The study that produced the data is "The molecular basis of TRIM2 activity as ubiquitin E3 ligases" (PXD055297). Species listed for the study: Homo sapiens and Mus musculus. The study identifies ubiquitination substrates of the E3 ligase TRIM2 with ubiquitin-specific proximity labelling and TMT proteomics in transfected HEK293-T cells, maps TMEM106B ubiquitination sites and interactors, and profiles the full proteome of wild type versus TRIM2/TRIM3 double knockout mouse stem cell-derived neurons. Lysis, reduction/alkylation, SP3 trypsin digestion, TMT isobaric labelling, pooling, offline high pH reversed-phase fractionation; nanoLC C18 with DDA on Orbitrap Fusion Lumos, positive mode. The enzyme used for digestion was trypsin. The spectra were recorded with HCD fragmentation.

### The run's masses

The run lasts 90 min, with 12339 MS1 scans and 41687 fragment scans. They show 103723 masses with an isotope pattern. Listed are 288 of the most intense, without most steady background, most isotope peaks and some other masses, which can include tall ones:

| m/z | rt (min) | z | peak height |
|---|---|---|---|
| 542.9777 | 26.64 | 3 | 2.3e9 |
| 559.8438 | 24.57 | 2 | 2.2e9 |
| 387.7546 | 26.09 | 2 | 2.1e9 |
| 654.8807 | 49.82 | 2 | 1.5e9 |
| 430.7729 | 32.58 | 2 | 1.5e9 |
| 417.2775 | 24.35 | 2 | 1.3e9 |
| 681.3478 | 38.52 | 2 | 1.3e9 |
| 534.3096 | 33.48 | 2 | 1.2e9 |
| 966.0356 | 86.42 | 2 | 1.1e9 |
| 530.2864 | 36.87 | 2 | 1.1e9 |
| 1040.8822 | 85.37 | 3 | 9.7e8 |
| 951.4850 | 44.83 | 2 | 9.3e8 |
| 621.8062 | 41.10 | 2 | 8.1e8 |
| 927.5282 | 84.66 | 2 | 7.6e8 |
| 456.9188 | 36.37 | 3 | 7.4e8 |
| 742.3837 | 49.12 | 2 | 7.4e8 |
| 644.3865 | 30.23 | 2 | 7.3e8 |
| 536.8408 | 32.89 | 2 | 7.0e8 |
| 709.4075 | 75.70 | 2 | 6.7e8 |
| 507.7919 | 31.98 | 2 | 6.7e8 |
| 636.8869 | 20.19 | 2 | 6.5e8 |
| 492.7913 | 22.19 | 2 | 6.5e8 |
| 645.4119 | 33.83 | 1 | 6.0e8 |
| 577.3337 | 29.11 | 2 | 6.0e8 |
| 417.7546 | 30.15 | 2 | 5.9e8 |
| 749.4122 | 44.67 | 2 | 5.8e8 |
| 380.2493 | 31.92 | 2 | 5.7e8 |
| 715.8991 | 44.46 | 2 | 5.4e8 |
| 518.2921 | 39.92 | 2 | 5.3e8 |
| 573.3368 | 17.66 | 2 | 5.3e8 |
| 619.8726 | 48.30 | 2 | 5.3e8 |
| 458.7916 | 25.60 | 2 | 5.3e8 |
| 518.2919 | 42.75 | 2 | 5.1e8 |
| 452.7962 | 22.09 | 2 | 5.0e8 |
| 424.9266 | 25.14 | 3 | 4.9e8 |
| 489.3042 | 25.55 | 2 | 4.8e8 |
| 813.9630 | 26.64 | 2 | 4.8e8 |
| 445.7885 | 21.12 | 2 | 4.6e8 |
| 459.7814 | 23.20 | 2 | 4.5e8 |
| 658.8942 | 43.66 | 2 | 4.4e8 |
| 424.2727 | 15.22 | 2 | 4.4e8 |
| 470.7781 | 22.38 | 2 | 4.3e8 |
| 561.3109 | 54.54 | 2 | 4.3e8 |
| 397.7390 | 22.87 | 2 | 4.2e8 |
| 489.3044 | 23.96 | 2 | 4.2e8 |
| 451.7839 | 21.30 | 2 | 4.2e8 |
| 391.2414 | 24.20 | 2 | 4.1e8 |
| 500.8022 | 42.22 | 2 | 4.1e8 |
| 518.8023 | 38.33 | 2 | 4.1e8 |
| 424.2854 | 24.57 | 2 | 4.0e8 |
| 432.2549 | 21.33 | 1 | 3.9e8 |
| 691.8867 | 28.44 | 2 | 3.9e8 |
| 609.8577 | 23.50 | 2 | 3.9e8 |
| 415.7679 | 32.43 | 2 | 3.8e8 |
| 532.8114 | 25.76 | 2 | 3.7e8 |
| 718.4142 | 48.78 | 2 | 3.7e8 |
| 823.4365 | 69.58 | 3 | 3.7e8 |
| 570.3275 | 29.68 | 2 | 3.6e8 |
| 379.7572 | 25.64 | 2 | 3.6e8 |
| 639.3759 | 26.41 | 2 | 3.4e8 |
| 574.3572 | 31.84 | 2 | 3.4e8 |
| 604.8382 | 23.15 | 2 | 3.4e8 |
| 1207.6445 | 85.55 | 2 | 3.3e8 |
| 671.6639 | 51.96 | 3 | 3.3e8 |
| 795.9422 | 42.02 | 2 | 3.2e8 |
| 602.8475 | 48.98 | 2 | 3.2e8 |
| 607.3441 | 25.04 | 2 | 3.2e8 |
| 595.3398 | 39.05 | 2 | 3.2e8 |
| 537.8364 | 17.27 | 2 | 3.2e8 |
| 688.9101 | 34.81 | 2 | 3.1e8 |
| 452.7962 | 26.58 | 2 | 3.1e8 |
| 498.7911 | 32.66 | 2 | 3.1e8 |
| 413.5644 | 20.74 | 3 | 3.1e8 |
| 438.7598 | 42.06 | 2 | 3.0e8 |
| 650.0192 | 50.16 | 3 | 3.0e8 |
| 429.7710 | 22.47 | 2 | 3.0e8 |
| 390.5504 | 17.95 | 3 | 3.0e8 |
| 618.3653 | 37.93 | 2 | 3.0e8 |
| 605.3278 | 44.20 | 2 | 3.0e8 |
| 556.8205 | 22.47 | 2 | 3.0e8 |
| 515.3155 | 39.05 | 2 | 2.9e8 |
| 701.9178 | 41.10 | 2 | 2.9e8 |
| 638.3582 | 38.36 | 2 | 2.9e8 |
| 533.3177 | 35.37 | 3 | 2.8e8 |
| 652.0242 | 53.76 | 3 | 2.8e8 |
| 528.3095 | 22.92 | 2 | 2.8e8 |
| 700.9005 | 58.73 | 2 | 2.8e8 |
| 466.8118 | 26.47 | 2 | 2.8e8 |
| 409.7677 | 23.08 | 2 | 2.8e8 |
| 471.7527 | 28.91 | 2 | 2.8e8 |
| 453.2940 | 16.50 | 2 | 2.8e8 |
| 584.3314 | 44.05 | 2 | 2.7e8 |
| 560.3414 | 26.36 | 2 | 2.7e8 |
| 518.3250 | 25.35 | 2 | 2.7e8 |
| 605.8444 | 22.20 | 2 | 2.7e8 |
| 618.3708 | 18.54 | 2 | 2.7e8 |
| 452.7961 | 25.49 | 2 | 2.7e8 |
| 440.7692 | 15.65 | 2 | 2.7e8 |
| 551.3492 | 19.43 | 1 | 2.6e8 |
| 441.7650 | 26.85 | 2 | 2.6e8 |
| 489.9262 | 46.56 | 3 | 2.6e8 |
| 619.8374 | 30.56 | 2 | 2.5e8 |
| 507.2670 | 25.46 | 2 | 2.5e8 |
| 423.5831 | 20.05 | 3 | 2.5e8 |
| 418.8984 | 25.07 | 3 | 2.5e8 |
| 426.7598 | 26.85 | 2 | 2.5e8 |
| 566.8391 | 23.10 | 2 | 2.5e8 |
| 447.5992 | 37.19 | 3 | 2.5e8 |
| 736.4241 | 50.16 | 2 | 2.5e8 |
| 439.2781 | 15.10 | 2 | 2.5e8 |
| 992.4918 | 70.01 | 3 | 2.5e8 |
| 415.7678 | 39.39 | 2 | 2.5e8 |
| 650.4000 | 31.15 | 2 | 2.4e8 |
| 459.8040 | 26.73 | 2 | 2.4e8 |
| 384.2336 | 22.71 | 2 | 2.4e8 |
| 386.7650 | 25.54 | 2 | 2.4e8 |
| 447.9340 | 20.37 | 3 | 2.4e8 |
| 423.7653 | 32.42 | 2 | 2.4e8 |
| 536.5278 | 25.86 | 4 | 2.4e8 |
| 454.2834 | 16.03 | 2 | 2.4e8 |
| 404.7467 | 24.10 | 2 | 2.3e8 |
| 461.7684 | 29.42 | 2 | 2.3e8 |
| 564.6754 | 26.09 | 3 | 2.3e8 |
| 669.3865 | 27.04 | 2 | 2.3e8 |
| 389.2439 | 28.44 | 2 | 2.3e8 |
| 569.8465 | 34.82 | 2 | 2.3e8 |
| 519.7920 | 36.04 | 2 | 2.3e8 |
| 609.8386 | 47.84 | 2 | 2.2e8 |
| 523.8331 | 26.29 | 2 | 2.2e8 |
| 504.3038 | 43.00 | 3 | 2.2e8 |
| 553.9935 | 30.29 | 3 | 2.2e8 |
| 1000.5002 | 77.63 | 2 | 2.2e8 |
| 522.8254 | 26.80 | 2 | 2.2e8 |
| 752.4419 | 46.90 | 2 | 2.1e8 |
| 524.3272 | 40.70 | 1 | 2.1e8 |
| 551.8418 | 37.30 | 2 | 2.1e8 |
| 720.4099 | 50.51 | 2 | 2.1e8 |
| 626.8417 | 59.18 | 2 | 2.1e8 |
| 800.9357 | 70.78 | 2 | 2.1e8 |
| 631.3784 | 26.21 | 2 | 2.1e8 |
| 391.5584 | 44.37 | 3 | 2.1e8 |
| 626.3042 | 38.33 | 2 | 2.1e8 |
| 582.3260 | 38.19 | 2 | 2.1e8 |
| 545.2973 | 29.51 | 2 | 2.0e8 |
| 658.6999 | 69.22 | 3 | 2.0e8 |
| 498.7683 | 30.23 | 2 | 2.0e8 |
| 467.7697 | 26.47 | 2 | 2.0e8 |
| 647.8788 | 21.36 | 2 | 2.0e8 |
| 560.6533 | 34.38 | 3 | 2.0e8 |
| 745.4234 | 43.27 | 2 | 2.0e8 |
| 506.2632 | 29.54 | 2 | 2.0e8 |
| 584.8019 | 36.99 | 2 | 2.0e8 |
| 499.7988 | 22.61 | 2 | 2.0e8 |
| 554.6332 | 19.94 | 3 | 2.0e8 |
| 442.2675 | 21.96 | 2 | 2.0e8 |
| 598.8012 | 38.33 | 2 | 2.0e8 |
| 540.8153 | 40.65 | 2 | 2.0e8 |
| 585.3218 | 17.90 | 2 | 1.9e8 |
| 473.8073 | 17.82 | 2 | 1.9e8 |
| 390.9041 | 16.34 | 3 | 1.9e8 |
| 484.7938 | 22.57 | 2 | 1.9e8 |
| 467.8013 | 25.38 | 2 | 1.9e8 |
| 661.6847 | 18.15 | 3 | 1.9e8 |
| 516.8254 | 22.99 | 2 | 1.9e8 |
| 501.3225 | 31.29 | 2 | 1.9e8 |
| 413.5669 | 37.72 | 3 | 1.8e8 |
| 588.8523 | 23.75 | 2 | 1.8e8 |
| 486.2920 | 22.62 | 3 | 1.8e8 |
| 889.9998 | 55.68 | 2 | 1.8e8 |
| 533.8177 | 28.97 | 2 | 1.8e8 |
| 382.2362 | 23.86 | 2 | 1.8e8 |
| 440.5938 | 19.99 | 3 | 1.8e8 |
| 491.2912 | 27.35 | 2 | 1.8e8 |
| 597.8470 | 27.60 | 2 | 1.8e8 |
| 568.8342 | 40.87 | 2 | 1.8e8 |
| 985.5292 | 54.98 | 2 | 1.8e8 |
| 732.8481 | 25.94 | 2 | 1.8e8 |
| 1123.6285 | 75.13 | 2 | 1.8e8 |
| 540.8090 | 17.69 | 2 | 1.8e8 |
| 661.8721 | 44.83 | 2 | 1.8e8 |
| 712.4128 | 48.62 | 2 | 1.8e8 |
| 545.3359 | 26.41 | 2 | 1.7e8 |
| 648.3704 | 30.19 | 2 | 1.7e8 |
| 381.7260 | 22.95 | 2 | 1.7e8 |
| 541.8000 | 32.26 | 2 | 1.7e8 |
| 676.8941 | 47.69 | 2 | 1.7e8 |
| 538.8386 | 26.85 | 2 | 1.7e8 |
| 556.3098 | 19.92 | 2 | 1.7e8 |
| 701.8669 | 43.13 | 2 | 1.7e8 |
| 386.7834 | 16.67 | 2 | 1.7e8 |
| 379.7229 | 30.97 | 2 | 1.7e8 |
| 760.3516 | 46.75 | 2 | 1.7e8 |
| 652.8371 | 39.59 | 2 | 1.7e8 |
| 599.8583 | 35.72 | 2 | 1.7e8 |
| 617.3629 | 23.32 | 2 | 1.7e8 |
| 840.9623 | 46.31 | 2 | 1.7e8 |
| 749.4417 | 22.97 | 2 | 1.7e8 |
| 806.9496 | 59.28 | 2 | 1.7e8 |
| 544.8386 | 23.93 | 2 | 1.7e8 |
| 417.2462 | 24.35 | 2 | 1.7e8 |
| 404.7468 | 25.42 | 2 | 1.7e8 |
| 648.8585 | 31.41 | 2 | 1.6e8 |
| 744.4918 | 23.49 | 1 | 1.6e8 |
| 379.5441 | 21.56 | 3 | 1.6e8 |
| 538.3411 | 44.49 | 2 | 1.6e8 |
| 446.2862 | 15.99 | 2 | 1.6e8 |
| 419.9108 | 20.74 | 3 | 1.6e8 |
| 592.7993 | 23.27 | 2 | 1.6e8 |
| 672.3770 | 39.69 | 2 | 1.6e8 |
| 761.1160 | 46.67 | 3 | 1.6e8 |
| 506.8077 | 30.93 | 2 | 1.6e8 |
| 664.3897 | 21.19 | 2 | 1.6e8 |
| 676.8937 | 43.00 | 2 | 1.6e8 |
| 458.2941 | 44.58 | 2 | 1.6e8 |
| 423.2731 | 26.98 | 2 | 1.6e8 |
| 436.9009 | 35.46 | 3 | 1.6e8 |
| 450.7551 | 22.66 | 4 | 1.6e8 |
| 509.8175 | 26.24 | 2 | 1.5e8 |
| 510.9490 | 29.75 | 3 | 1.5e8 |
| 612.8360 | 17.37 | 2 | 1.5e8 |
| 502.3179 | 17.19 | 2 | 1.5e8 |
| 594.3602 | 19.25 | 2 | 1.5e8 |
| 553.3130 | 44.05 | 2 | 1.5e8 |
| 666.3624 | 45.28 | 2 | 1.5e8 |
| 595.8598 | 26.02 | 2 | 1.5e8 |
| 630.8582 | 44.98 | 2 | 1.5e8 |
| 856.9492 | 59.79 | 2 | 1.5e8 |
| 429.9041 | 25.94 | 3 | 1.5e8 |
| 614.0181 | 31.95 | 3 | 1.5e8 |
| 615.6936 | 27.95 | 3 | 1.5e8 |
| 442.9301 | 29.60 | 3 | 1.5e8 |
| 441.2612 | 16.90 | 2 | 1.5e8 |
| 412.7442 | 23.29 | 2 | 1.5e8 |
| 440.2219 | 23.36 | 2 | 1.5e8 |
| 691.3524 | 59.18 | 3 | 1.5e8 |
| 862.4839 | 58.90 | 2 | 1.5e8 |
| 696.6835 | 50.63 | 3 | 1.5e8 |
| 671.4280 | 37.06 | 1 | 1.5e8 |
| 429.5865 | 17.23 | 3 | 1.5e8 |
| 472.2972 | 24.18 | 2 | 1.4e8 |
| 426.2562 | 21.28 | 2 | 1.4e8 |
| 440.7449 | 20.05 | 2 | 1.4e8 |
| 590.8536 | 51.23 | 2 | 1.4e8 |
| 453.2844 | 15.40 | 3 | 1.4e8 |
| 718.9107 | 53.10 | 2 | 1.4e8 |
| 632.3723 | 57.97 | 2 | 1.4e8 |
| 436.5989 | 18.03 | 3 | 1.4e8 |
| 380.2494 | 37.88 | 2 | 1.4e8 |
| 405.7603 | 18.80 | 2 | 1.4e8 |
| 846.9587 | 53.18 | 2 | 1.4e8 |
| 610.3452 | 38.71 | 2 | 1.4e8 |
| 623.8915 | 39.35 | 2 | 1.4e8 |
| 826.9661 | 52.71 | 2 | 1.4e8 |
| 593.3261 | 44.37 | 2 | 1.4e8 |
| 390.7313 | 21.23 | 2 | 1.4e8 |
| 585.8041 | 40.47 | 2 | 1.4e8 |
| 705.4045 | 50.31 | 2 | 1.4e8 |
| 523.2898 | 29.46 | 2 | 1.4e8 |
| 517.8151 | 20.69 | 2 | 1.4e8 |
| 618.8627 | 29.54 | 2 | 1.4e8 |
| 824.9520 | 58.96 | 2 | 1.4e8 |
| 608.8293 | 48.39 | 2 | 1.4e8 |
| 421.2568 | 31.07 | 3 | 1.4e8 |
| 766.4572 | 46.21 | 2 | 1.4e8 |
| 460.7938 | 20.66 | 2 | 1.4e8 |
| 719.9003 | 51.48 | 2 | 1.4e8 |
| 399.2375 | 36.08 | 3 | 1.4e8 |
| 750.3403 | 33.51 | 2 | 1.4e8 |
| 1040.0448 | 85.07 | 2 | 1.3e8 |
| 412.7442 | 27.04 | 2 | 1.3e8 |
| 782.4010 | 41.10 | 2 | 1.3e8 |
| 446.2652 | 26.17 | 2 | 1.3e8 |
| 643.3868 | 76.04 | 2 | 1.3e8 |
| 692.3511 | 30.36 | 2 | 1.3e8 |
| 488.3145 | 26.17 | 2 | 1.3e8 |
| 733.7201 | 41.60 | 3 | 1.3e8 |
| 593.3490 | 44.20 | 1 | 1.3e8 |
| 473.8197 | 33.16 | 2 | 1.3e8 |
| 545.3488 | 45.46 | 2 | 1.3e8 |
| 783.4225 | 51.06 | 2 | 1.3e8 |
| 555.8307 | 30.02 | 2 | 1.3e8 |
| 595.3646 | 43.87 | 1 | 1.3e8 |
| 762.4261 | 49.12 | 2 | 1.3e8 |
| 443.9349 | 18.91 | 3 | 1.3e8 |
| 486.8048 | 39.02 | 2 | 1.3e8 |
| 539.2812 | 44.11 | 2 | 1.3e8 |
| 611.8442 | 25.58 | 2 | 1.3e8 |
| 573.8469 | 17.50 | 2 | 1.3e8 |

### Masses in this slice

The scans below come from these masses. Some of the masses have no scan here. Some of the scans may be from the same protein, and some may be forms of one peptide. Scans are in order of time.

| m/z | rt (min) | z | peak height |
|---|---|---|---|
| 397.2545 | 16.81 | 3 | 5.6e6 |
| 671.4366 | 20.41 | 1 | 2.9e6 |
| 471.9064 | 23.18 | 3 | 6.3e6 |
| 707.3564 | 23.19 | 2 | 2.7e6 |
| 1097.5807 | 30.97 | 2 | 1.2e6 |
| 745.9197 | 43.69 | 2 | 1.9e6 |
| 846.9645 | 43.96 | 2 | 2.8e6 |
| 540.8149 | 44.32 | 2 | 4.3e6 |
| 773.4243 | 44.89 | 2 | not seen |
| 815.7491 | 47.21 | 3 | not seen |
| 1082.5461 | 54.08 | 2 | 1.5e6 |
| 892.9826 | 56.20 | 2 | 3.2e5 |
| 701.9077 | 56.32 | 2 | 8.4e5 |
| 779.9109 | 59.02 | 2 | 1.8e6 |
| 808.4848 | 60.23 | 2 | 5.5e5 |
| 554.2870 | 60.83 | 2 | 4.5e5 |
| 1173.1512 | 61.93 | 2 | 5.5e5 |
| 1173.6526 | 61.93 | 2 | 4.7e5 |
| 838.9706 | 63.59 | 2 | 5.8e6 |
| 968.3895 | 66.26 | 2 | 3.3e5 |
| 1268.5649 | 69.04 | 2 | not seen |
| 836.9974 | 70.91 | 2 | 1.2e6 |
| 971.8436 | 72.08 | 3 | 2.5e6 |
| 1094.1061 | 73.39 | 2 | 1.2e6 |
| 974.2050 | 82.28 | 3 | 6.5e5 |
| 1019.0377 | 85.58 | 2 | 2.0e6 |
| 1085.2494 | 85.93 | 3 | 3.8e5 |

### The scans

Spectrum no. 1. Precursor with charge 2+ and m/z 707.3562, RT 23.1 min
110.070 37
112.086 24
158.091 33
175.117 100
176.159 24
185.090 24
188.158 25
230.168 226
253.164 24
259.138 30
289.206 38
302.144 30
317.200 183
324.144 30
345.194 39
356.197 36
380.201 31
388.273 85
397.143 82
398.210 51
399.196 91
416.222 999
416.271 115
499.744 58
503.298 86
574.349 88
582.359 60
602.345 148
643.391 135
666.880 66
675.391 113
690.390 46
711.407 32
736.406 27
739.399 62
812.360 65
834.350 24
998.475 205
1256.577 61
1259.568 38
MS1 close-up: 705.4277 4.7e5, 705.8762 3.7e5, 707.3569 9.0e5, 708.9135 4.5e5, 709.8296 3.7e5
Assignments: 175.12: y1 +R, 416.22: y4 +PSG, 812.36: y8, 317.20: b1 +[+229.1629]-S, 416.27: b2 +V, 602.35: b3 +W, 739.40: b4 +H, 998.48: b7 +GSD, 499.74: b7 2+, 158.09: y1-NH3, 302.14: y3-NH3, 398.21: y4-H2O, 399.20: y4-NH3, 289.21: a1, 388.27: a2, 574.35: a3, 711.41: a4, 185.09: internal PS, 324.14: internal WH, 397.14: internal HGSD, 110.07: H immonium, 112.09: R-NH3 immonium, 230.17: intact tag
Suggested sequence: [+229.1629]-SVWHGSDPSGR 0.99

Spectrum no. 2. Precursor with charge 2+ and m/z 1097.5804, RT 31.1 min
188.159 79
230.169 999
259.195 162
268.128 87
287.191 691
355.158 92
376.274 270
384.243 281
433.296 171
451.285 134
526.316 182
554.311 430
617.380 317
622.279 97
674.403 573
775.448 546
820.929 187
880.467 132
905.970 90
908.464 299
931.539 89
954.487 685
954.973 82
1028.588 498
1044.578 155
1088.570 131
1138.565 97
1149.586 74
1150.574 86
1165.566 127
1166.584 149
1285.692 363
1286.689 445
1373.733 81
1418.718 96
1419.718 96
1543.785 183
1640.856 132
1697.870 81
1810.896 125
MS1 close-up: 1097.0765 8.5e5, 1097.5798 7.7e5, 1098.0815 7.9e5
Assignments: 376.27: y1 +K[+229.1629], 775.45: y4 +RQD, 1373.73: y10, 1543.79: y12 +P[+15.9949]G, 1640.86: y13 +P, 820.93: y13 2+, 1697.87: y14 +G, 1810.90: y15 +P[+15.9949], 905.97: y15 2+, 954.49: y16 2+ +P, 287.19: b1 +[+229.1629]-G, 384.24: b2 +P, 554.31: b4 +P[+15.9949]G, 1088.57: b10, 1419.72: b13 +PSF, 259.20: a1, 526.32: a4, 268.13: internal PP[+15.9949]G, 355.16: internal P[+15.9949]GPS, 230.17: intact tag
Suggested sequence: [+229.1629]-GPP[+15.9949]GPP[+15.9949]GPP[+15.9949]GPSFRQDK[+229.1629] 0.65

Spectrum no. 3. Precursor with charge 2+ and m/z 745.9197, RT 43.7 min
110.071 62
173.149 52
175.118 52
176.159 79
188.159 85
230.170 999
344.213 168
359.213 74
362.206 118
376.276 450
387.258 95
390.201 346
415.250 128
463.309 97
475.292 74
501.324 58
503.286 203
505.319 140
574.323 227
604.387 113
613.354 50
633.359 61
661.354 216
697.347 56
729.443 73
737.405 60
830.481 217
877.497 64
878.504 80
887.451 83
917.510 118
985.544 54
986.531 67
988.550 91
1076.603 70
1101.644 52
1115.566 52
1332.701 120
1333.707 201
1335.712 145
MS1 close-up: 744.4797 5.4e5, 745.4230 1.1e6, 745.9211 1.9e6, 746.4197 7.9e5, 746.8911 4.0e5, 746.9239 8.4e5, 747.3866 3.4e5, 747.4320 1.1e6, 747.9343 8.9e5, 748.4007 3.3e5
Assignments: 376.28: y1 +K[+229.1629], 505.32: y2 +E, 604.39: y3 +V, 830.48: y5 +PE, 917.51: y6 +S, 988.55: y7 +A, 1101.64: y8 +L, 390.20: b1 +[+229.1629]-C[+57.0215], 503.29: b2 +L, 574.32: b3 +A, 661.35: b4 +S, 887.45: b6 +PE, 1115.57: b8 +VE, 362.21: a1, 475.29: a2, 633.36: a4, 737.41: precursor-NH3 2+, 230.17: intact tag
Suggested sequence: [+229.1629]-C[+57.0215]LASPEVEK[+229.1629] 0.99

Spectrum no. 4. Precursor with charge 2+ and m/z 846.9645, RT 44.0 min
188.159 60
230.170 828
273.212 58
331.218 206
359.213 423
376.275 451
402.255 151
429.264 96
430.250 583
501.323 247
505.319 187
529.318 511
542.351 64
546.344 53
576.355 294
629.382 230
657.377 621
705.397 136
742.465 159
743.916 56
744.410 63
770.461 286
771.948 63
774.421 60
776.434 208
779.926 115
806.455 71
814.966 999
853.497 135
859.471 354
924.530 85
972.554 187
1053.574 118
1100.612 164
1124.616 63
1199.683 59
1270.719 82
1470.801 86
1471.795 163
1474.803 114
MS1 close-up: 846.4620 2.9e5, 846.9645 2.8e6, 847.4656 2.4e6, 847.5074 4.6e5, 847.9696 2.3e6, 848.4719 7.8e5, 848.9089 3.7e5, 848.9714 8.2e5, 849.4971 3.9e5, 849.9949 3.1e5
Assignments: 376.28: y1 +K[+229.1629], 505.32: y2 +E, 576.36: y3 +A, 705.40: y4 +E, 776.43: y5 +A, 359.21: b1 +[+229.1629]-E, 430.25: b2 +A, 529.32: b3 +V, 657.38: b4 +Q, 770.46: b5 +L, 859.47: y6-CH4SO, 972.55: y7-CH4SO, 1100.61: y8-CH4SO, 1199.68: y9-CH4SO, 1270.72: y10-CH4SO, 853.50: b6-CH4SO, 924.53: b7-CH4SO, 1053.57: b8-CH4SO, 1124.62: b9-CH4SO, 331.22: a1, 402.26: a2, 501.32: a3, 629.38: a4, 742.47: a5, 814.97: precursor-CH4SO 2+, 230.17: intact tag
Suggested sequence: [+229.1629]-EAVQLM[+15.9949]AEAEK[+229.1629] 0.99

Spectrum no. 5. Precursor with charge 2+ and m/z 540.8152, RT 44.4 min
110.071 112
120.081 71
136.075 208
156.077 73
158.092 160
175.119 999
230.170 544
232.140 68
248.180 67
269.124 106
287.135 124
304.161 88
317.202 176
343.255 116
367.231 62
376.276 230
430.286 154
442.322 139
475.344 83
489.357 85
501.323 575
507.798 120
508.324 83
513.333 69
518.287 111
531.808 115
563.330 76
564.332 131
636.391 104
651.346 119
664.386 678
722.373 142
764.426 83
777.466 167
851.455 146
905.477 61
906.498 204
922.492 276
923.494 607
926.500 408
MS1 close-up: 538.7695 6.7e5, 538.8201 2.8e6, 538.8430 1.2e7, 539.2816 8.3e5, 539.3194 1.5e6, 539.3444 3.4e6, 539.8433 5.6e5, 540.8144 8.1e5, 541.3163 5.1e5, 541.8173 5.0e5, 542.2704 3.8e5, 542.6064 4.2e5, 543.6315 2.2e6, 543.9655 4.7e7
Assignments: 175.12: y1 +R, 304.16: y2 +E, 651.35: y5 +AYI, 764.43: y6 +L, 317.20: b1 +[+229.1629]-S, 430.29: b2 +L, 501.32: b3 +A, 664.39: b4 +Y, 777.47: b5 +I, 158.09: y1-NH3, 287.14: y2-NH3, 636.39: a4, 531.81: precursor-H2O 2+, 136.08: Y immonium, 230.17: intact tag
Suggested sequence: [+229.1629]-SLAYIER 0.99

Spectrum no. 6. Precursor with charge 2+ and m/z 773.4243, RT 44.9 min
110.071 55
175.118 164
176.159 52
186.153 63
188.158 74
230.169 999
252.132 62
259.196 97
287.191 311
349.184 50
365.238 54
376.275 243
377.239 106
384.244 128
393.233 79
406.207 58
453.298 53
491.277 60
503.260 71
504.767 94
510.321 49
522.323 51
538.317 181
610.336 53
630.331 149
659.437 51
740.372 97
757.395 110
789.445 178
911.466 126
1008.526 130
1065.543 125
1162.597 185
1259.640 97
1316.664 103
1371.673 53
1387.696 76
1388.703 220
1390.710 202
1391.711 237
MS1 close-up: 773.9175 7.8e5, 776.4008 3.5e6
Assignments: 175.12: y1 +R, 757.40: y7, 911.47: y9 +PG, 1008.53: y10 +P, 504.77: y10 2+, 1065.54: y11 +G, 1162.60: y12 +P, 1259.64: y13 +P, 630.33: y13 2+, 287.19: b1 +[+229.1629]-G, 384.24: b2 +P, 538.32: b4 +PG, 789.45: b7 +PPG, 740.37: y7-NH3, 259.20: a1, 453.30: a3, 510.32: a4, 252.13: internal PPG, 349.18: internal PPGP, 406.21: internal PGPPG, 503.26: internal PPGPPG, 230.17: intact tag
Suggested sequence: [+229.1629]-GPPGPPGPPGPSFR 0.99

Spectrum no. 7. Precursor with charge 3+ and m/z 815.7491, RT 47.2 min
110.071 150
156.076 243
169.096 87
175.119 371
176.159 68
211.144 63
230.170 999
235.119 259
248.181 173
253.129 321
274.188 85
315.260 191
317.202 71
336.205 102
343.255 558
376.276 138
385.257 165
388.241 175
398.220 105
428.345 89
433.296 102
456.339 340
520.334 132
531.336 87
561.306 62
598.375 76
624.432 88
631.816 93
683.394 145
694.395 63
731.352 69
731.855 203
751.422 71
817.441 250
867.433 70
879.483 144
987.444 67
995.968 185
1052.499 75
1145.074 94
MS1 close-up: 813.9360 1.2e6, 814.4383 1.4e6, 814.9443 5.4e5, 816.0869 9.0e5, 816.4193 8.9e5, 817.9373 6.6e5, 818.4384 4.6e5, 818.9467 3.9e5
Assignments: 175.12: y1 +R, 385.26: y3 +PI, 731.35: y14 2+, 343.26: b1 +[+229.1629]-L, 456.34: b2 +L, 624.43: b4 +PA, 315.26: a1, 428.35: a2, 230.17: intact tag
Suggested sequence: [+229.1629]-LLPAASSDAESGTGSSDREPIR 0.90

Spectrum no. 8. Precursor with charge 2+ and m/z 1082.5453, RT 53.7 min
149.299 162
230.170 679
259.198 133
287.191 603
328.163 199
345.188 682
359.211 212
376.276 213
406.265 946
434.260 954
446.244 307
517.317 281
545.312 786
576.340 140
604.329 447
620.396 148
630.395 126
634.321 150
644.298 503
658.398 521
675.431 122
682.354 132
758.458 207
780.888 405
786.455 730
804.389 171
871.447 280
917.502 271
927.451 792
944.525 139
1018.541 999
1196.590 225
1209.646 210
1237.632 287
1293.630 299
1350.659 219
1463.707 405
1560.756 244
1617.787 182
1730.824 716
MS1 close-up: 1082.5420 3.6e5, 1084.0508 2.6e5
Assignments: 345.19: y3 +P[+15.9949]GR, 644.30: y6 +P[+15.9949]GE, 927.45: y9 +P[+15.9949]GL, 1196.59: y12 +P[+15.9949]GV, 1293.63: y13 +P, 1350.66: y14 +G, 1463.71: y15 +P[+15.9949], 1560.76: y16 +P, 780.89: y16 2+, 1617.79: y17 +G, 1730.82: y18 +P[+15.9949], 287.19: b1 +[+229.1629]-G, 434.26: b2 +F, 604.33: b4 +P[+15.9949]G, 871.45: b7 +PP[+15.9949]G, 1237.63: b11, 328.16: y3-NH3, 259.20: a1, 406.27: a2, 1209.65: a11, 230.17: intact tag
Suggested sequence: [+229.1629]-GFP[+15.9949]GPP[+15.9949]GPP[+15.9949]GVP[+15.9949]GLP[+15.9949]GEP[+15.9949]GR 0.75

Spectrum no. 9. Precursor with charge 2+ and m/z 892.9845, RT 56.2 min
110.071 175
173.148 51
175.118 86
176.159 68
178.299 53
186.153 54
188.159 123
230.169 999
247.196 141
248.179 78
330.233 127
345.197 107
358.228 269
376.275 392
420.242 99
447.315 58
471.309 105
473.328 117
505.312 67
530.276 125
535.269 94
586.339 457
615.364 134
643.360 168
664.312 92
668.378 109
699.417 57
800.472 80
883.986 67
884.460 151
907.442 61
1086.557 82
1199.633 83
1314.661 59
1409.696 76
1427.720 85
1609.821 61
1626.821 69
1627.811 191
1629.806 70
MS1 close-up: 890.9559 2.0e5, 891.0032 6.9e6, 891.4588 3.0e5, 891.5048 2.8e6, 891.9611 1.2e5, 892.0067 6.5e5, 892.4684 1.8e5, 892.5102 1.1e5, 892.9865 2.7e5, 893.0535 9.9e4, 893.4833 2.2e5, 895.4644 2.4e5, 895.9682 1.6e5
Assignments: 376.28: y1 +K[+229.1629], 505.31: y2 +E, 668.38: y3 +Y, 884.46: y5 +SE, 1086.56: y7 +TT, 1199.63: y8 +I, 1314.66: y9 +D, 1427.72: y10 +L, 358.23: b1 +[+229.1629]-Q, 471.31: b2 +L, 586.34: b3 +D, 699.42: b4 +I, 800.47: b5 +T, 1409.70: b10, 535.27: y7-NH3 2+, 330.23: a1, 883.99: precursor-H2O 2+, 230.17: intact tag
Suggested sequence: [+229.1629]-QLDITTSEYEK[+229.1629] 0.99

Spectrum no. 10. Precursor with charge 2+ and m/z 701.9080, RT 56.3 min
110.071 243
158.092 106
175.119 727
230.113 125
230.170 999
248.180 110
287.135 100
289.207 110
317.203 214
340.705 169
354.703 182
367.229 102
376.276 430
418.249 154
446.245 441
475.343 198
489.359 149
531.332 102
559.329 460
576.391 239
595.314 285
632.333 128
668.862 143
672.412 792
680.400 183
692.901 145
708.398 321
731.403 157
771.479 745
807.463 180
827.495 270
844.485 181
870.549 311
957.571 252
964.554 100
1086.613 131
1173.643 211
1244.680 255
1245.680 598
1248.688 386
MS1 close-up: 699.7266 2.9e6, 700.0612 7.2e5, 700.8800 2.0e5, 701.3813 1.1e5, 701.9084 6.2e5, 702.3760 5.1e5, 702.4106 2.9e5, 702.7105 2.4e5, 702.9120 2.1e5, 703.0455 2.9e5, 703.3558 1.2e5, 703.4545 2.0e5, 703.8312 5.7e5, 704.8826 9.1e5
Assignments: 175.12: y1 +R, 632.33: y5, 731.40: y6 +V, 844.49: y7 +L, 957.57: y8 +L, 1086.61: y9 +E, 317.20: b1 +[+229.1629]-S, 446.25: b2 +E, 559.33: b3 +L, 672.41: b4 +L, 771.48: b5 +V, 870.55: b6 +V, 158.09: y1-NH3, 287.14: y2-NH3, 289.21: a1, 418.25: a2, 531.33: a3, 692.90: precursor-H2O 2+, 230.11: internal TQ, 230.17: intact tag
Suggested sequence: [+229.1629]-SELLVVTQER 0.99

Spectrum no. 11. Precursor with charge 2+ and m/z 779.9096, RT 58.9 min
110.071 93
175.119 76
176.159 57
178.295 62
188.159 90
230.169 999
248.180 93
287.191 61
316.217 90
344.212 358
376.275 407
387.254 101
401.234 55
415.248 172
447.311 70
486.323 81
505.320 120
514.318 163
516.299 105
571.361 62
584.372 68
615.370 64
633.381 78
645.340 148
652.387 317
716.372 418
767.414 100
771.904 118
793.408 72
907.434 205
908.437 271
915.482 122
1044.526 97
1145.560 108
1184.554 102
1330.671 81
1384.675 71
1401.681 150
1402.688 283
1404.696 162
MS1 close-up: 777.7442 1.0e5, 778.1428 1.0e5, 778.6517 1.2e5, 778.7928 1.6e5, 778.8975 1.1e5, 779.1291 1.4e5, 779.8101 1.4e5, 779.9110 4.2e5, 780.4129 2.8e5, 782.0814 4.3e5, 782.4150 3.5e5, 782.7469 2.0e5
Assignments: 376.28: y1 +K[+229.1629], 505.32: y2 +E, 652.39: y3 +F, 767.41: y4 +D, 344.21: b1 +[+229.1629]-N, 415.25: b2 +A, 516.30: b3 +T, 645.34: b4 +E, 907.43: b6 +FD, 316.22: a1, 387.25: a2, 230.17: intact tag
Suggested sequence: [+229.1629]-NATEFDFEK[+229.1629] 0.99

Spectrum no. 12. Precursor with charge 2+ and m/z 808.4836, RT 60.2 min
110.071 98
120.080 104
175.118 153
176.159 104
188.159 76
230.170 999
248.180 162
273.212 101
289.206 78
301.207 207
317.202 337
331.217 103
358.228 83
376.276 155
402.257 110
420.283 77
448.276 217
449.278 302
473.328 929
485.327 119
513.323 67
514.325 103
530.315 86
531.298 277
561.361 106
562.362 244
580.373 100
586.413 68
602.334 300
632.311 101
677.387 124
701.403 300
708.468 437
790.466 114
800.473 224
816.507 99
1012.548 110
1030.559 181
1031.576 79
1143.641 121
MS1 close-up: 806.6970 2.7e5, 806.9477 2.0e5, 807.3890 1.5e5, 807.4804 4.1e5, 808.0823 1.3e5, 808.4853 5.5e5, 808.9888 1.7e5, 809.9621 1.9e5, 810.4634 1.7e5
Assignments: 376.28: y1 +K[+229.1629], 473.33: y2 +P, 586.41: y3 +I, 816.51: y5 +TE, 331.22: b1 +[+229.1629]-T, 402.26: b2 +A, 531.30: b3 +E, 602.33: b4 +A, 701.40: b5 +V, 800.47: b6 +V, 1030.56: b8 +TE, 1143.64: b9 +I, 449.28: y6-H2O 2+, 1012.55: b8-H2O, 230.17: intact tag
Suggested sequence: [+229.1629]-TAEAVVTEIPK[+229.1629] 0.99

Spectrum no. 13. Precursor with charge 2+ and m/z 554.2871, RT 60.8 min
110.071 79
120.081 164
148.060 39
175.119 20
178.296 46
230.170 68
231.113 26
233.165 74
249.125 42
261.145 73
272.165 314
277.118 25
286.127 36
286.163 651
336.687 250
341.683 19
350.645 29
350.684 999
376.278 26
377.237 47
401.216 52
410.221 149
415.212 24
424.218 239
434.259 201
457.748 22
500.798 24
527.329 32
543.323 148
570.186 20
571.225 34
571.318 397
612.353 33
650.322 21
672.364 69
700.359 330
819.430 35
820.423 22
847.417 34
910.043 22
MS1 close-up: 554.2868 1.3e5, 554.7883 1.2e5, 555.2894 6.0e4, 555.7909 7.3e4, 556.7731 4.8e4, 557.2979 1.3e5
Assignments: 148.06: y1 +E, 261.15: y2 +L, 377.24: b1 +[+229.1629]-F, 434.26: b2 +G, 571.32: b3 +H, 700.36: b4 +E, 350.68: b4 2+, 424.22: b5 2+ +F, 415.21: b5-H2O 2+, 543.32: a3, 672.36: a4, 249.13: internal EF-CO, 277.12: internal EF, 110.07: H immonium, 120.08: F immonium, 230.17: intact tag
Suggested sequence: [+229.1629]-FGHEFLE 0.98

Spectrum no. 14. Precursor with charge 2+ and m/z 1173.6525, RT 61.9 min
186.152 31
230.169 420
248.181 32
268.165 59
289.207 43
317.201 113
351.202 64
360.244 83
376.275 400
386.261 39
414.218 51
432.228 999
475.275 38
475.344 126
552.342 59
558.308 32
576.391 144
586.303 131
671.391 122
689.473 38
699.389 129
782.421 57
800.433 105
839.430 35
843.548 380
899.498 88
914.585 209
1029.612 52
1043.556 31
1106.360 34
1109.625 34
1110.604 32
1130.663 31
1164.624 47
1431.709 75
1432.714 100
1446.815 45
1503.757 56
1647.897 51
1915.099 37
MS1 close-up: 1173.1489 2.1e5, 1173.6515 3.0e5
Assignments: 376.28: y1 +K[+229.1629], 475.34: y2 +V, 576.39: y3 +T, 689.47: y4 +L, 843.55: y6 +PG, 914.59: y7 +A, 1029.61: y8 +D, 1130.66: y9 +T, 317.20: b1 +[+229.1629]-S, 432.23: b2 +D, 586.30: b4 +PG, 699.39: b5 +I, 800.43: b6 +T, 899.50: b7 +V, 1431.71: b12, 414.22: b2-H2O, 782.42: b6-H2O, 289.21: a1, 558.31: a4, 671.39: a5, 1164.62: precursor-NH3 2+, 268.17: internal PGI, 230.17: intact tag, 1432.71: b12 isotope
Suggested sequence: [+229.1629]-SDPGITVSTQTDAPGLTVK[+229.1629] with an M+1 precursor 0.99

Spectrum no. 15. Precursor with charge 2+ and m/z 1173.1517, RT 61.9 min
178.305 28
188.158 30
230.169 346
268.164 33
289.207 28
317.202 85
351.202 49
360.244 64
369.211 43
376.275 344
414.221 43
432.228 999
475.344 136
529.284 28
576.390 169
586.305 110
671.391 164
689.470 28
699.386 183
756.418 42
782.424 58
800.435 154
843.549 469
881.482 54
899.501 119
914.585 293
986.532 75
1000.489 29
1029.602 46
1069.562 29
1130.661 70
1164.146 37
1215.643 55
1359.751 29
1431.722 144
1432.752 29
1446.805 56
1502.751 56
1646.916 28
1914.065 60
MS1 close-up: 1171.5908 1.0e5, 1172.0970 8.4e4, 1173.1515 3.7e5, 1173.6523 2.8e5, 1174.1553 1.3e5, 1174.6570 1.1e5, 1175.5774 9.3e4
Assignments: 376.28: y1 +K[+229.1629], 475.34: y2 +V, 576.39: y3 +T, 689.47: y4 +L, 843.55: y6 +PG, 914.59: y7 +A, 1130.66: y9 +TD, 1446.81: y12 +STQ, 1646.92: y14 +TV, 1914.07: y17 +PGI, 317.20: b1 +[+229.1629]-S, 432.23: b2 +D, 529.28: b3 +P, 586.31: b4 +G, 699.39: b5 +I, 800.44: b6 +T, 899.50: b7 +V, 986.53: b8 +S, 1215.64: b10 +TQ, 1431.72: b12 +TD, 1502.75: b13 +A, 414.22: b2-H2O, 782.42: b6-H2O, 1069.56: b9-H2O, 289.21: a1, 671.39: a5, 1164.15: precursor-H2O 2+, 268.16: internal PGI, 369.21: internal PGIT, 230.17: intact tag
Suggested sequence: [+229.1629]-SDPGITVSTQTDAPGLTVK[+229.1629] 0.99

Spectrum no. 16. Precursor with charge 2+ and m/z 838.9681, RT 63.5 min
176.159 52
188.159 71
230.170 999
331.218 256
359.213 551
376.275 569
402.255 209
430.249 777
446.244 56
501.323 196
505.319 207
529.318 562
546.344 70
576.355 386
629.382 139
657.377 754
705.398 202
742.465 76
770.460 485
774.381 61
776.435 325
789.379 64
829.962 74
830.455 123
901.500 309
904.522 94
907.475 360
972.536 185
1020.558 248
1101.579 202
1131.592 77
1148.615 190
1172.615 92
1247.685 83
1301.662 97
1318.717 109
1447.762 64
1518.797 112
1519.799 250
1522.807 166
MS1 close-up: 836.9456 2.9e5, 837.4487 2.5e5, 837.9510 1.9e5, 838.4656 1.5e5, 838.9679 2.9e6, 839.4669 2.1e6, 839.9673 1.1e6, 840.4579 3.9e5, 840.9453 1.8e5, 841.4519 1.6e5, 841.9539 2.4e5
Compared with scan 4, the neutral mass is about 15.99 Da lighter. The peaks in common include that scan's b3, b4, b5, y1, y2, y3, y4 and y5.
Assignments: 376.28: y1 +K[+229.1629], 505.32: y2 +E, 576.36: y3 +A, 705.40: y4 +E, 776.44: y5 +A, 907.48: y6 +M, 1020.56: y7 +L, 1148.62: y8 +Q, 1247.69: y9 +V, 1318.72: y10 +A, 359.21: b1 +[+229.1629]-E, 430.25: b2 +A, 529.32: b3 +V, 657.38: b4 +Q, 770.46: b5 +L, 901.50: b6 +M, 972.54: b7 +A, 1101.58: b8 +E, 1172.62: b9 +A, 1301.66: b10 +E, 1131.59: y8-NH3, 331.22: a1, 402.26: a2, 501.32: a3, 629.38: a4, 742.47: a5, 829.96: precursor-H2O 2+, 830.46: precursor-NH3 2+, 230.17: intact tag
Suggested sequence: [+229.1629]-EAVQLMAEAEK[+229.1629] 0.99

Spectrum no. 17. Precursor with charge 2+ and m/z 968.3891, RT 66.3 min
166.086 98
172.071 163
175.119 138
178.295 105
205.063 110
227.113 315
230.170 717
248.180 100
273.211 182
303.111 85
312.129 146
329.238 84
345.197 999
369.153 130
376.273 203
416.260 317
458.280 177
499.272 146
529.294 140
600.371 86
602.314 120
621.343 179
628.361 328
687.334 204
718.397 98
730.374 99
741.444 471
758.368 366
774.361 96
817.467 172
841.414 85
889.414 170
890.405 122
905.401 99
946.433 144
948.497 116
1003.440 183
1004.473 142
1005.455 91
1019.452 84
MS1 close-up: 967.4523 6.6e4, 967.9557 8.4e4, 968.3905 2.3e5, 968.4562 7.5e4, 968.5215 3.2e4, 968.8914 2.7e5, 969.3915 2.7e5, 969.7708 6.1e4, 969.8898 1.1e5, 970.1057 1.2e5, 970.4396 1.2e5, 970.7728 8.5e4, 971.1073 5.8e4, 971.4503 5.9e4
Assignments: 166.09: y1 +F, 345.20: b1 +[+229.1629]-D, 499.27: b3 +PG, 687.33: b5 +MG, 758.37: b6 +A, 889.41: b7 +M, 946.43: b8 +G, 730.37: a6, 172.07: internal GGG, 303.11: internal GGGM, 230.17: intact tag
Suggested sequence: [+229.1629]-DPGMGAMGGM[+15.9949]GGGM[+15.9949]GGGMF 0.40 or [+229.1629]-DPGMGAMGGM[+15.9949]GGGMGGGM[+15.9949]F 0.25 or [+229.1629]-DPGMGAMGGMGGGM[+15.9949]GGGM[+15.9949]F 0.20

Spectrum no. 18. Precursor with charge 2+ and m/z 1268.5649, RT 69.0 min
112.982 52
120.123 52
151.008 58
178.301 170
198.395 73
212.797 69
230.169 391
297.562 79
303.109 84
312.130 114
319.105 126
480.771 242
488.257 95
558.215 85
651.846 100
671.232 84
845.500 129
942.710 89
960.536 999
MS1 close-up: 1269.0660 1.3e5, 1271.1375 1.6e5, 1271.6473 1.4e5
Assignments: 488.26: b2 +[+229.1629]-EE, 845.50: b3 +K[+229.1629], 960.54: b4 +D, 319.11: internal GGM[+15.9949]G, 230.17: intact tag
Suggested sequence: [+229.1629]-EEK[+229.1629]DPGMGAMGGM[+15.9949]GGGMGGGMF with an M+1 precursor 0.10 or [+229.1629]-EEK[+229.1629]DPGMGAMGGMGGGM[+15.9949]GGGMF with an M+1 precursor 0.10 or [+229.1629]-EEK[+229.1629]DPGMGAMGGMGGGMGGGM[+15.9949]F with an M+1 precursor 0.10 or [+229.1629]-EEK[+229.1629]DPGMGAM[+15.9949]GGMGGGMGGGMF with an M+1 precursor 0.10

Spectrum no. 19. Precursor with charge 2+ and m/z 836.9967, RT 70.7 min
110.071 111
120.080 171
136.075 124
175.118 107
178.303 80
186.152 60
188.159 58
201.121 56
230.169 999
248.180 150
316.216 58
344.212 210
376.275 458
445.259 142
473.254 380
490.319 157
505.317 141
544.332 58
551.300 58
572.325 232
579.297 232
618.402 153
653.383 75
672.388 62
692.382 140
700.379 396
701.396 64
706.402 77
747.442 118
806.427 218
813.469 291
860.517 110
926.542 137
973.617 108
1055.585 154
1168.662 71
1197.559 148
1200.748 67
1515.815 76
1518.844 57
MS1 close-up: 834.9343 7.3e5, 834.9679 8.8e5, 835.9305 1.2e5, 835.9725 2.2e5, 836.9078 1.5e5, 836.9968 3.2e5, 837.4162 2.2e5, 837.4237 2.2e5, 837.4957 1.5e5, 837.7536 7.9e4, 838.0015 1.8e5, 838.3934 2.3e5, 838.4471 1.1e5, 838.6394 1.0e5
Assignments: 376.28: y1 +K[+229.1629], 505.32: y2 +E, 618.40: y3 +I, 747.44: y4 +E, 860.52: y5 +L, 973.62: y6 +L, 1200.75: y8 +VQ, 344.21: b1 +[+229.1629]-N, 473.25: b2 +E, 572.33: b3 +V, 700.38: b4 +Q, 813.47: b5 +L, 926.54: b6 +L, 1055.59: b7 +E, 1168.66: b8 +I, 316.22: a1, 445.26: a2, 544.33: a3, 672.39: a4, 230.17: intact tag
Suggested sequence: [+229.1629]-NEVQLLEIEK[+229.1629] 0.99

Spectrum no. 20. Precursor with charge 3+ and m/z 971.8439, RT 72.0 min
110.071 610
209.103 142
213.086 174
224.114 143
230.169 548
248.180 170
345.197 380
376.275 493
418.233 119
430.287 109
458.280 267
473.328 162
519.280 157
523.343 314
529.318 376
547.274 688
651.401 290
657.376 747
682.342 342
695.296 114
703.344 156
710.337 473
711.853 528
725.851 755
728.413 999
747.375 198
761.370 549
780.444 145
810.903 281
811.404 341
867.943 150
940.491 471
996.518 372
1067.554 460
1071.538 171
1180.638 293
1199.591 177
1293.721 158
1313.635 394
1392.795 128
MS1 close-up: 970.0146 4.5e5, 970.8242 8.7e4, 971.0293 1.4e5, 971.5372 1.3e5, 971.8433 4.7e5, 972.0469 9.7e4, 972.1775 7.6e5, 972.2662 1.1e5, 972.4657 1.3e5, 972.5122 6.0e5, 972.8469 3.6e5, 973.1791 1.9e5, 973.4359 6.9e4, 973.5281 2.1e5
Assignments: 376.28: y1 +K[+229.1629], 523.34: y2 +F, 651.40: y3 +Q, 780.44: y4 +E, 996.52: y6 +SE, 1067.55: y7 +A, 1180.64: y8 +I, 1293.72: y9 +L, 1392.80: y10 +V, 345.20: b1 +[+229.1629]-D, 458.28: b2 +L, 529.32: b3 +A, 657.38: b4 +Q, 728.41: b5 +A, 940.49: b7 +PD, 1071.54: b8 +M, 1199.59: b9 +Q, 1313.64: b11 +GG, 725.85: b12 2+ +H, 761.37: b13 2+ +A, 810.90: b14 2+ +V, 430.29: a2, 209.10: internal HA, 213.09: internal PD, 110.07: H immonium, 230.17: intact tag, 811.40: b14 2+ isotope
Suggested sequence: [+229.1629]-DLAQAPDMQGGHAVLIASEEQFK[+229.1629] 0.99

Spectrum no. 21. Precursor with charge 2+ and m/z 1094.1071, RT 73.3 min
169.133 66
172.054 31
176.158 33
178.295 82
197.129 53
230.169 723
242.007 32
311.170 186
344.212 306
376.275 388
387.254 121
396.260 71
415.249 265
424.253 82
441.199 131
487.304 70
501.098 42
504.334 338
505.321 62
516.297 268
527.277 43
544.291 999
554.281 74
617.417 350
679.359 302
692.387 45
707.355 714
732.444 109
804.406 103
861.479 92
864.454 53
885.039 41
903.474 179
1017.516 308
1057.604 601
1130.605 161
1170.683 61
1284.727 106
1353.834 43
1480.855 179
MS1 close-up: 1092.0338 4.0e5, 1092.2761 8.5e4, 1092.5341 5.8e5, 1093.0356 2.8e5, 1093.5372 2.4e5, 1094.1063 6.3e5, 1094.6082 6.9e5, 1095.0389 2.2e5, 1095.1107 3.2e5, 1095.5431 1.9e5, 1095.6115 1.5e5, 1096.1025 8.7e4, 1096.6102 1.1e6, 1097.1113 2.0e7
Assignments: 376.28: y1 +K[+229.1629], 504.33: y2 +Q, 617.42: y3 +I, 732.44: y4 +D, 861.48: y5 +E, 1057.60: y7 +PV, 1170.68: y8 +L, 1284.73: y9 +N, 1480.86: y11 +PV, 344.21: b1 +[+229.1629]-N, 415.25: b2 +A, 544.29: b3 +E, 707.36: b4 +Y, 804.41: b5 +P, 903.47: b6 +V, 1017.52: b7 +N, 1130.61: b8 +L, 487.30: y2-NH3, 387.25: a2, 516.30: a3, 679.36: a4, 169.13: internal PV-CO, 197.13: internal PV, 311.17: internal PVN, 424.25: internal PVNL, 441.20: internal PVED, 554.28: internal PVEDI, 230.17: intact tag
Suggested sequence: [+229.1629]-NAEYPVNLPVEDIQK[+229.1629] 0.99

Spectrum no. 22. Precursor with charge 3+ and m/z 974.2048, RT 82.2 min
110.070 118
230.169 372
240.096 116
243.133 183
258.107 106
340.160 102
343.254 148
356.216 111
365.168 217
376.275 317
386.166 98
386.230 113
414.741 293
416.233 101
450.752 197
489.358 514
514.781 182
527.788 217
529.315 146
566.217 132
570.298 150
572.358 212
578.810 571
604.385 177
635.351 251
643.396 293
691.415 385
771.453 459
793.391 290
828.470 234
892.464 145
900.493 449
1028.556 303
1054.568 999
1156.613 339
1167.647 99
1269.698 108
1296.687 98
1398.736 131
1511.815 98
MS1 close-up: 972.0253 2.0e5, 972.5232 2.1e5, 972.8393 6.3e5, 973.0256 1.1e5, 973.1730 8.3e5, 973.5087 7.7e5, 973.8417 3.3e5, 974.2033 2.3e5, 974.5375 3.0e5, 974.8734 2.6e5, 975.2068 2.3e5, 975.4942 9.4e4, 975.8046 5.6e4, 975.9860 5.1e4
Assignments: 376.28: y1 +K[+229.1629], 489.36: y2 +I, 604.39: y3 +D, 691.42: y4 +S, 828.47: y5 +H, 414.74: y5 2+, 1054.57: y7 +PE, 527.79: y7 2+, 1167.65: y8 +I, 1296.69: y9 +E, 343.25: b1 +[+229.1629]-I, 572.36: b3 +TQ, 643.40: b4 +A, 771.45: b5 +Q, 900.49: b6 +E, 1028.56: b7 +Q, 1156.61: b8 +Q, 1269.70: b9 +I, 1398.74: b10 +E, 1511.82: b11 +L, 240.10: internal QE-H2O, 243.13: internal IE, 258.11: internal QE, 356.22: internal IEL, 386.17: internal QEQ, 566.22: internal PEHSD, 110.07: H immonium, 230.17: intact tag
Suggested sequence: [+229.1629]-ITQAQEQQIELLEIPEHSDIK[+229.1629] 0.99

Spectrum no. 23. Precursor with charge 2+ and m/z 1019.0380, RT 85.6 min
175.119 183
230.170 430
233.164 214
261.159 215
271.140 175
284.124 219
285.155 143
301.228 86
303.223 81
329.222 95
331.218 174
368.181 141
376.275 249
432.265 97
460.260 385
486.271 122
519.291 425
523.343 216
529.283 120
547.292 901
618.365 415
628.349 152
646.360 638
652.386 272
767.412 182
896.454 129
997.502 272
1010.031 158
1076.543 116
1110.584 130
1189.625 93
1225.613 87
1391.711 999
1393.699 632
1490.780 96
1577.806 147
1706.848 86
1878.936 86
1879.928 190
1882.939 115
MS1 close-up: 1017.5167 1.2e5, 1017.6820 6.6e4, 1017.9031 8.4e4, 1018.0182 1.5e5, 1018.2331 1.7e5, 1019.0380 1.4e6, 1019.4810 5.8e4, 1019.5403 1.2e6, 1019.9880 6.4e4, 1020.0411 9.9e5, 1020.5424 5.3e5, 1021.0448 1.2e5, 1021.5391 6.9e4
Assignments: 175.12: y1 +R, 519.29: y5, 1391.71: y13, 1490.78: y14 +V, 1577.81: y15 +S, 1706.85: y16 +E, 331.22: b1 +[+229.1629]-T, 460.26: b2 +E, 547.29: b3 +S, 646.36: b4 +V, 1076.54: b8, 1189.63: b9 +L, 529.28: b3-H2O, 628.35: b4-H2O, 303.22: a1, 432.27: a2, 618.37: a4, 1010.03: precursor-H2O 2+, 230.17: intact tag
Suggested sequence: [+229.1629]-TESVPFEGLLSEGSSIR 0.99

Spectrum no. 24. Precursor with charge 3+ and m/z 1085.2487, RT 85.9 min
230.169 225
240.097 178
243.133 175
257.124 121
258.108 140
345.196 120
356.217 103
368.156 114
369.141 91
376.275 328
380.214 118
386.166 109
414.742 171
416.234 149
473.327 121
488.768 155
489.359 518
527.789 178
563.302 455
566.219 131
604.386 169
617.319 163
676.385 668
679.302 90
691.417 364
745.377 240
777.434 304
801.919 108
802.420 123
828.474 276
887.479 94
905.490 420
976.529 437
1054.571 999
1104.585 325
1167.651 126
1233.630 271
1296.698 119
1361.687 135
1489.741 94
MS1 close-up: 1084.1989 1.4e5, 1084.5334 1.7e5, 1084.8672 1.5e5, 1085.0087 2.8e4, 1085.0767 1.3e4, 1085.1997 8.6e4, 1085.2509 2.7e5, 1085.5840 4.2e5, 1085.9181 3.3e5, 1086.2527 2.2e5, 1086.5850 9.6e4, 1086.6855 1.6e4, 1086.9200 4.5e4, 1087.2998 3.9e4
Against scan 22, this peptide measures about 333.13 Da heavier. Recurring here: that scan's y3, y4, y5, y5 2+, y7, y7 2+, y8 and y9. Shifted by that mass: that scan's b1 to 676.39 (b4 here), b3 to 905.49 (b6 here), b4 to 976.53 (b7 here), b5 to 1104.59 (b8 here), b6 to 1233.63 (b9 here).
Assignments: 376.28: y1 +K[+229.1629], 489.36: y2 +I, 604.39: y3 +D, 691.42: y4 +S, 828.47: y5 +H, 414.74: y5 2+, 1054.57: y7 +PE, 527.79: y7 2+, 1167.65: y8 +I, 1296.70: y9 +E, 345.20: b1 +[+229.1629]-D, 416.23: b2 +A, 563.30: b3 +F, 676.39: b4 +I, 777.43: b5 +T, 905.49: b6 +Q, 976.53: b7 +A, 1104.59: b8 +Q, 1233.63: b9 +E, 1361.69: b10 +Q, 1489.74: b11 +Q, 887.48: b6-H2O, 240.10: internal QE-H2O, 243.13: internal IE, 257.12: internal QQ, 258.11: internal QE, 356.22: internal IEL, 368.16: internal QEQ-H2O, 386.17: internal QEQ, 566.22: internal PEHSD, 679.30: internal PEHSDI, 230.17: intact tag
Suggested sequence: [+229.1629]-DAFITQAQEQQIELLEIPEHSDIK[+229.1629] 0.99

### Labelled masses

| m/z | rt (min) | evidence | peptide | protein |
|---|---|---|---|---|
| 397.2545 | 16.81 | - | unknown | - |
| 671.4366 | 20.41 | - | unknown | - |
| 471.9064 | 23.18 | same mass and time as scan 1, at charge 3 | [+229.1629]-SVWHGSDPSGR | Col18a1 |
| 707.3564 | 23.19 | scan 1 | [+229.1629]-SVWHGSDPSGR | Col18a1 |
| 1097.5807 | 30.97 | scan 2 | [+229.1629]-GPP[+15.9949]GPP[+15.9949]GPP[+15.9949]GPSFRQDK[+229.1629] (uncertain) | Col18a1, if the peptide is right |
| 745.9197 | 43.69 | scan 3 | [+229.1629]-C[+57.0215]LASPEVEK[+229.1629] | Cwf19l1 |
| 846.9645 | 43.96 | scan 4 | [+229.1629]-EAVQLM[+15.9949]AEAEK[+229.1629] | Napb |
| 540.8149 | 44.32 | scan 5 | [+229.1629]-SLAYIER | Morc3 |
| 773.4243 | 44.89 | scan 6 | [+229.1629]-GPPGPPGPPGPSFR | Col18a1 |
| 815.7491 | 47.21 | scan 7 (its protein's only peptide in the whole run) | [+229.1629]-LLPAASSDAESGTGSSDREPIR | Mtcl1 (rests on one peptide) |
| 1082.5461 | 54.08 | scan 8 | [+229.1629]-GFP[+15.9949]GPP[+15.9949]GPP[+15.9949]GVP[+15.9949]GLP[+15.9949]GEP[+15.9949]GR (uncertain) | Col18a1, if the peptide is right |
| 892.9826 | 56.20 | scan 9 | [+229.1629]-QLDITTSEYEK[+229.1629] | Hspd1 |
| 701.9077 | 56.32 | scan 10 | [+229.1629]-SELLVVTQER | Morc3 |
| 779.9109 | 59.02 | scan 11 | [+229.1629]-NATEFDFEK[+229.1629] | Morc3 |
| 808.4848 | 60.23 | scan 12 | [+229.1629]-TAEAVVTEIPK[+229.1629] | Hspd1 |
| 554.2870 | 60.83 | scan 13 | [+229.1629]-FGHEFLE | Magohb (or a close relative) |
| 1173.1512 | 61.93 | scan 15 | [+229.1629]-SDPGITVSTQTDAPGLTVK[+229.1629] | Morc3 |
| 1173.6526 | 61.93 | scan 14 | [+229.1629]-SDPGITVSTQTDAPGLTVK[+229.1629] with an M+1 precursor | Morc3 |
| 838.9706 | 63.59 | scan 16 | [+229.1629]-EAVQLMAEAEK[+229.1629] | Napb |
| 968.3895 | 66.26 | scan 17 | [+229.1629]-DPGMGAMGGM[+15.9949]GGGM[+15.9949]GGGMF (site uncertain) | Hspd1 |
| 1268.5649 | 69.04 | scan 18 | [+229.1629]-EEK[+229.1629]DPGMGAMGGM[+15.9949]GGGMGGGMF with an M+1 precursor (only a guess) | Hspd1, if the peptide is right |
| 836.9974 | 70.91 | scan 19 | [+229.1629]-NEVQLLEIEK[+229.1629] | Morc3 |
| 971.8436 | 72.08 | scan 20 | [+229.1629]-DLAQAPDMQGGHAVLIASEEQFK[+229.1629] | Llgl1 |
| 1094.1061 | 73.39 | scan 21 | [+229.1629]-NAEYPVNLPVEDIQK[+229.1629] | Morc3 |
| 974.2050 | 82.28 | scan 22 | [+229.1629]-ITQAQEQQIELLEIPEHSDIK[+229.1629] | Cwf19l1 |
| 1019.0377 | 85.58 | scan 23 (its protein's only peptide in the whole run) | [+229.1629]-TESVPFEGLLSEGSSIR | Sez6l (rests on one peptide) |
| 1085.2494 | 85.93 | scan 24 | [+229.1629]-DAFITQAQEQQIELLEIPEHSDIK[+229.1629] | Cwf19l1 |

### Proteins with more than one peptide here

- Scans 1 and 6: 2 peptides of Collagen alpha-1(XVIII) chain (Col18a1, P39061). These scans cover residues 885-898 and 1708-1718 of its 1774 residues. Scans 2 and 8 may belong here too.
- Scans 3, 22 and 24: 3 peptides of CWF19-like protein 1 (Cwf19l1, Q8CI33). These scans cover residues 330-338 and 433-456 of its 537 residues.
- Scans 5, 10, 11, 14, 15, 19 and 21: 6 peptides of MORC family CW-type zinc finger protein 3 (Morc3, F7BJB9). These scans cover residues 206-214, 281-287, 390-404, 639-657, 704-713 and 838-847 of its 942 residues.
- Scans 9, 12 and 17: 3 peptides of 60 kDa heat shock protein, mitochondrial (Hspd1, P63038). These scans cover residues 377-387, 541-551 and 555-573 of its 573 residues. Scan 18 may belong here too.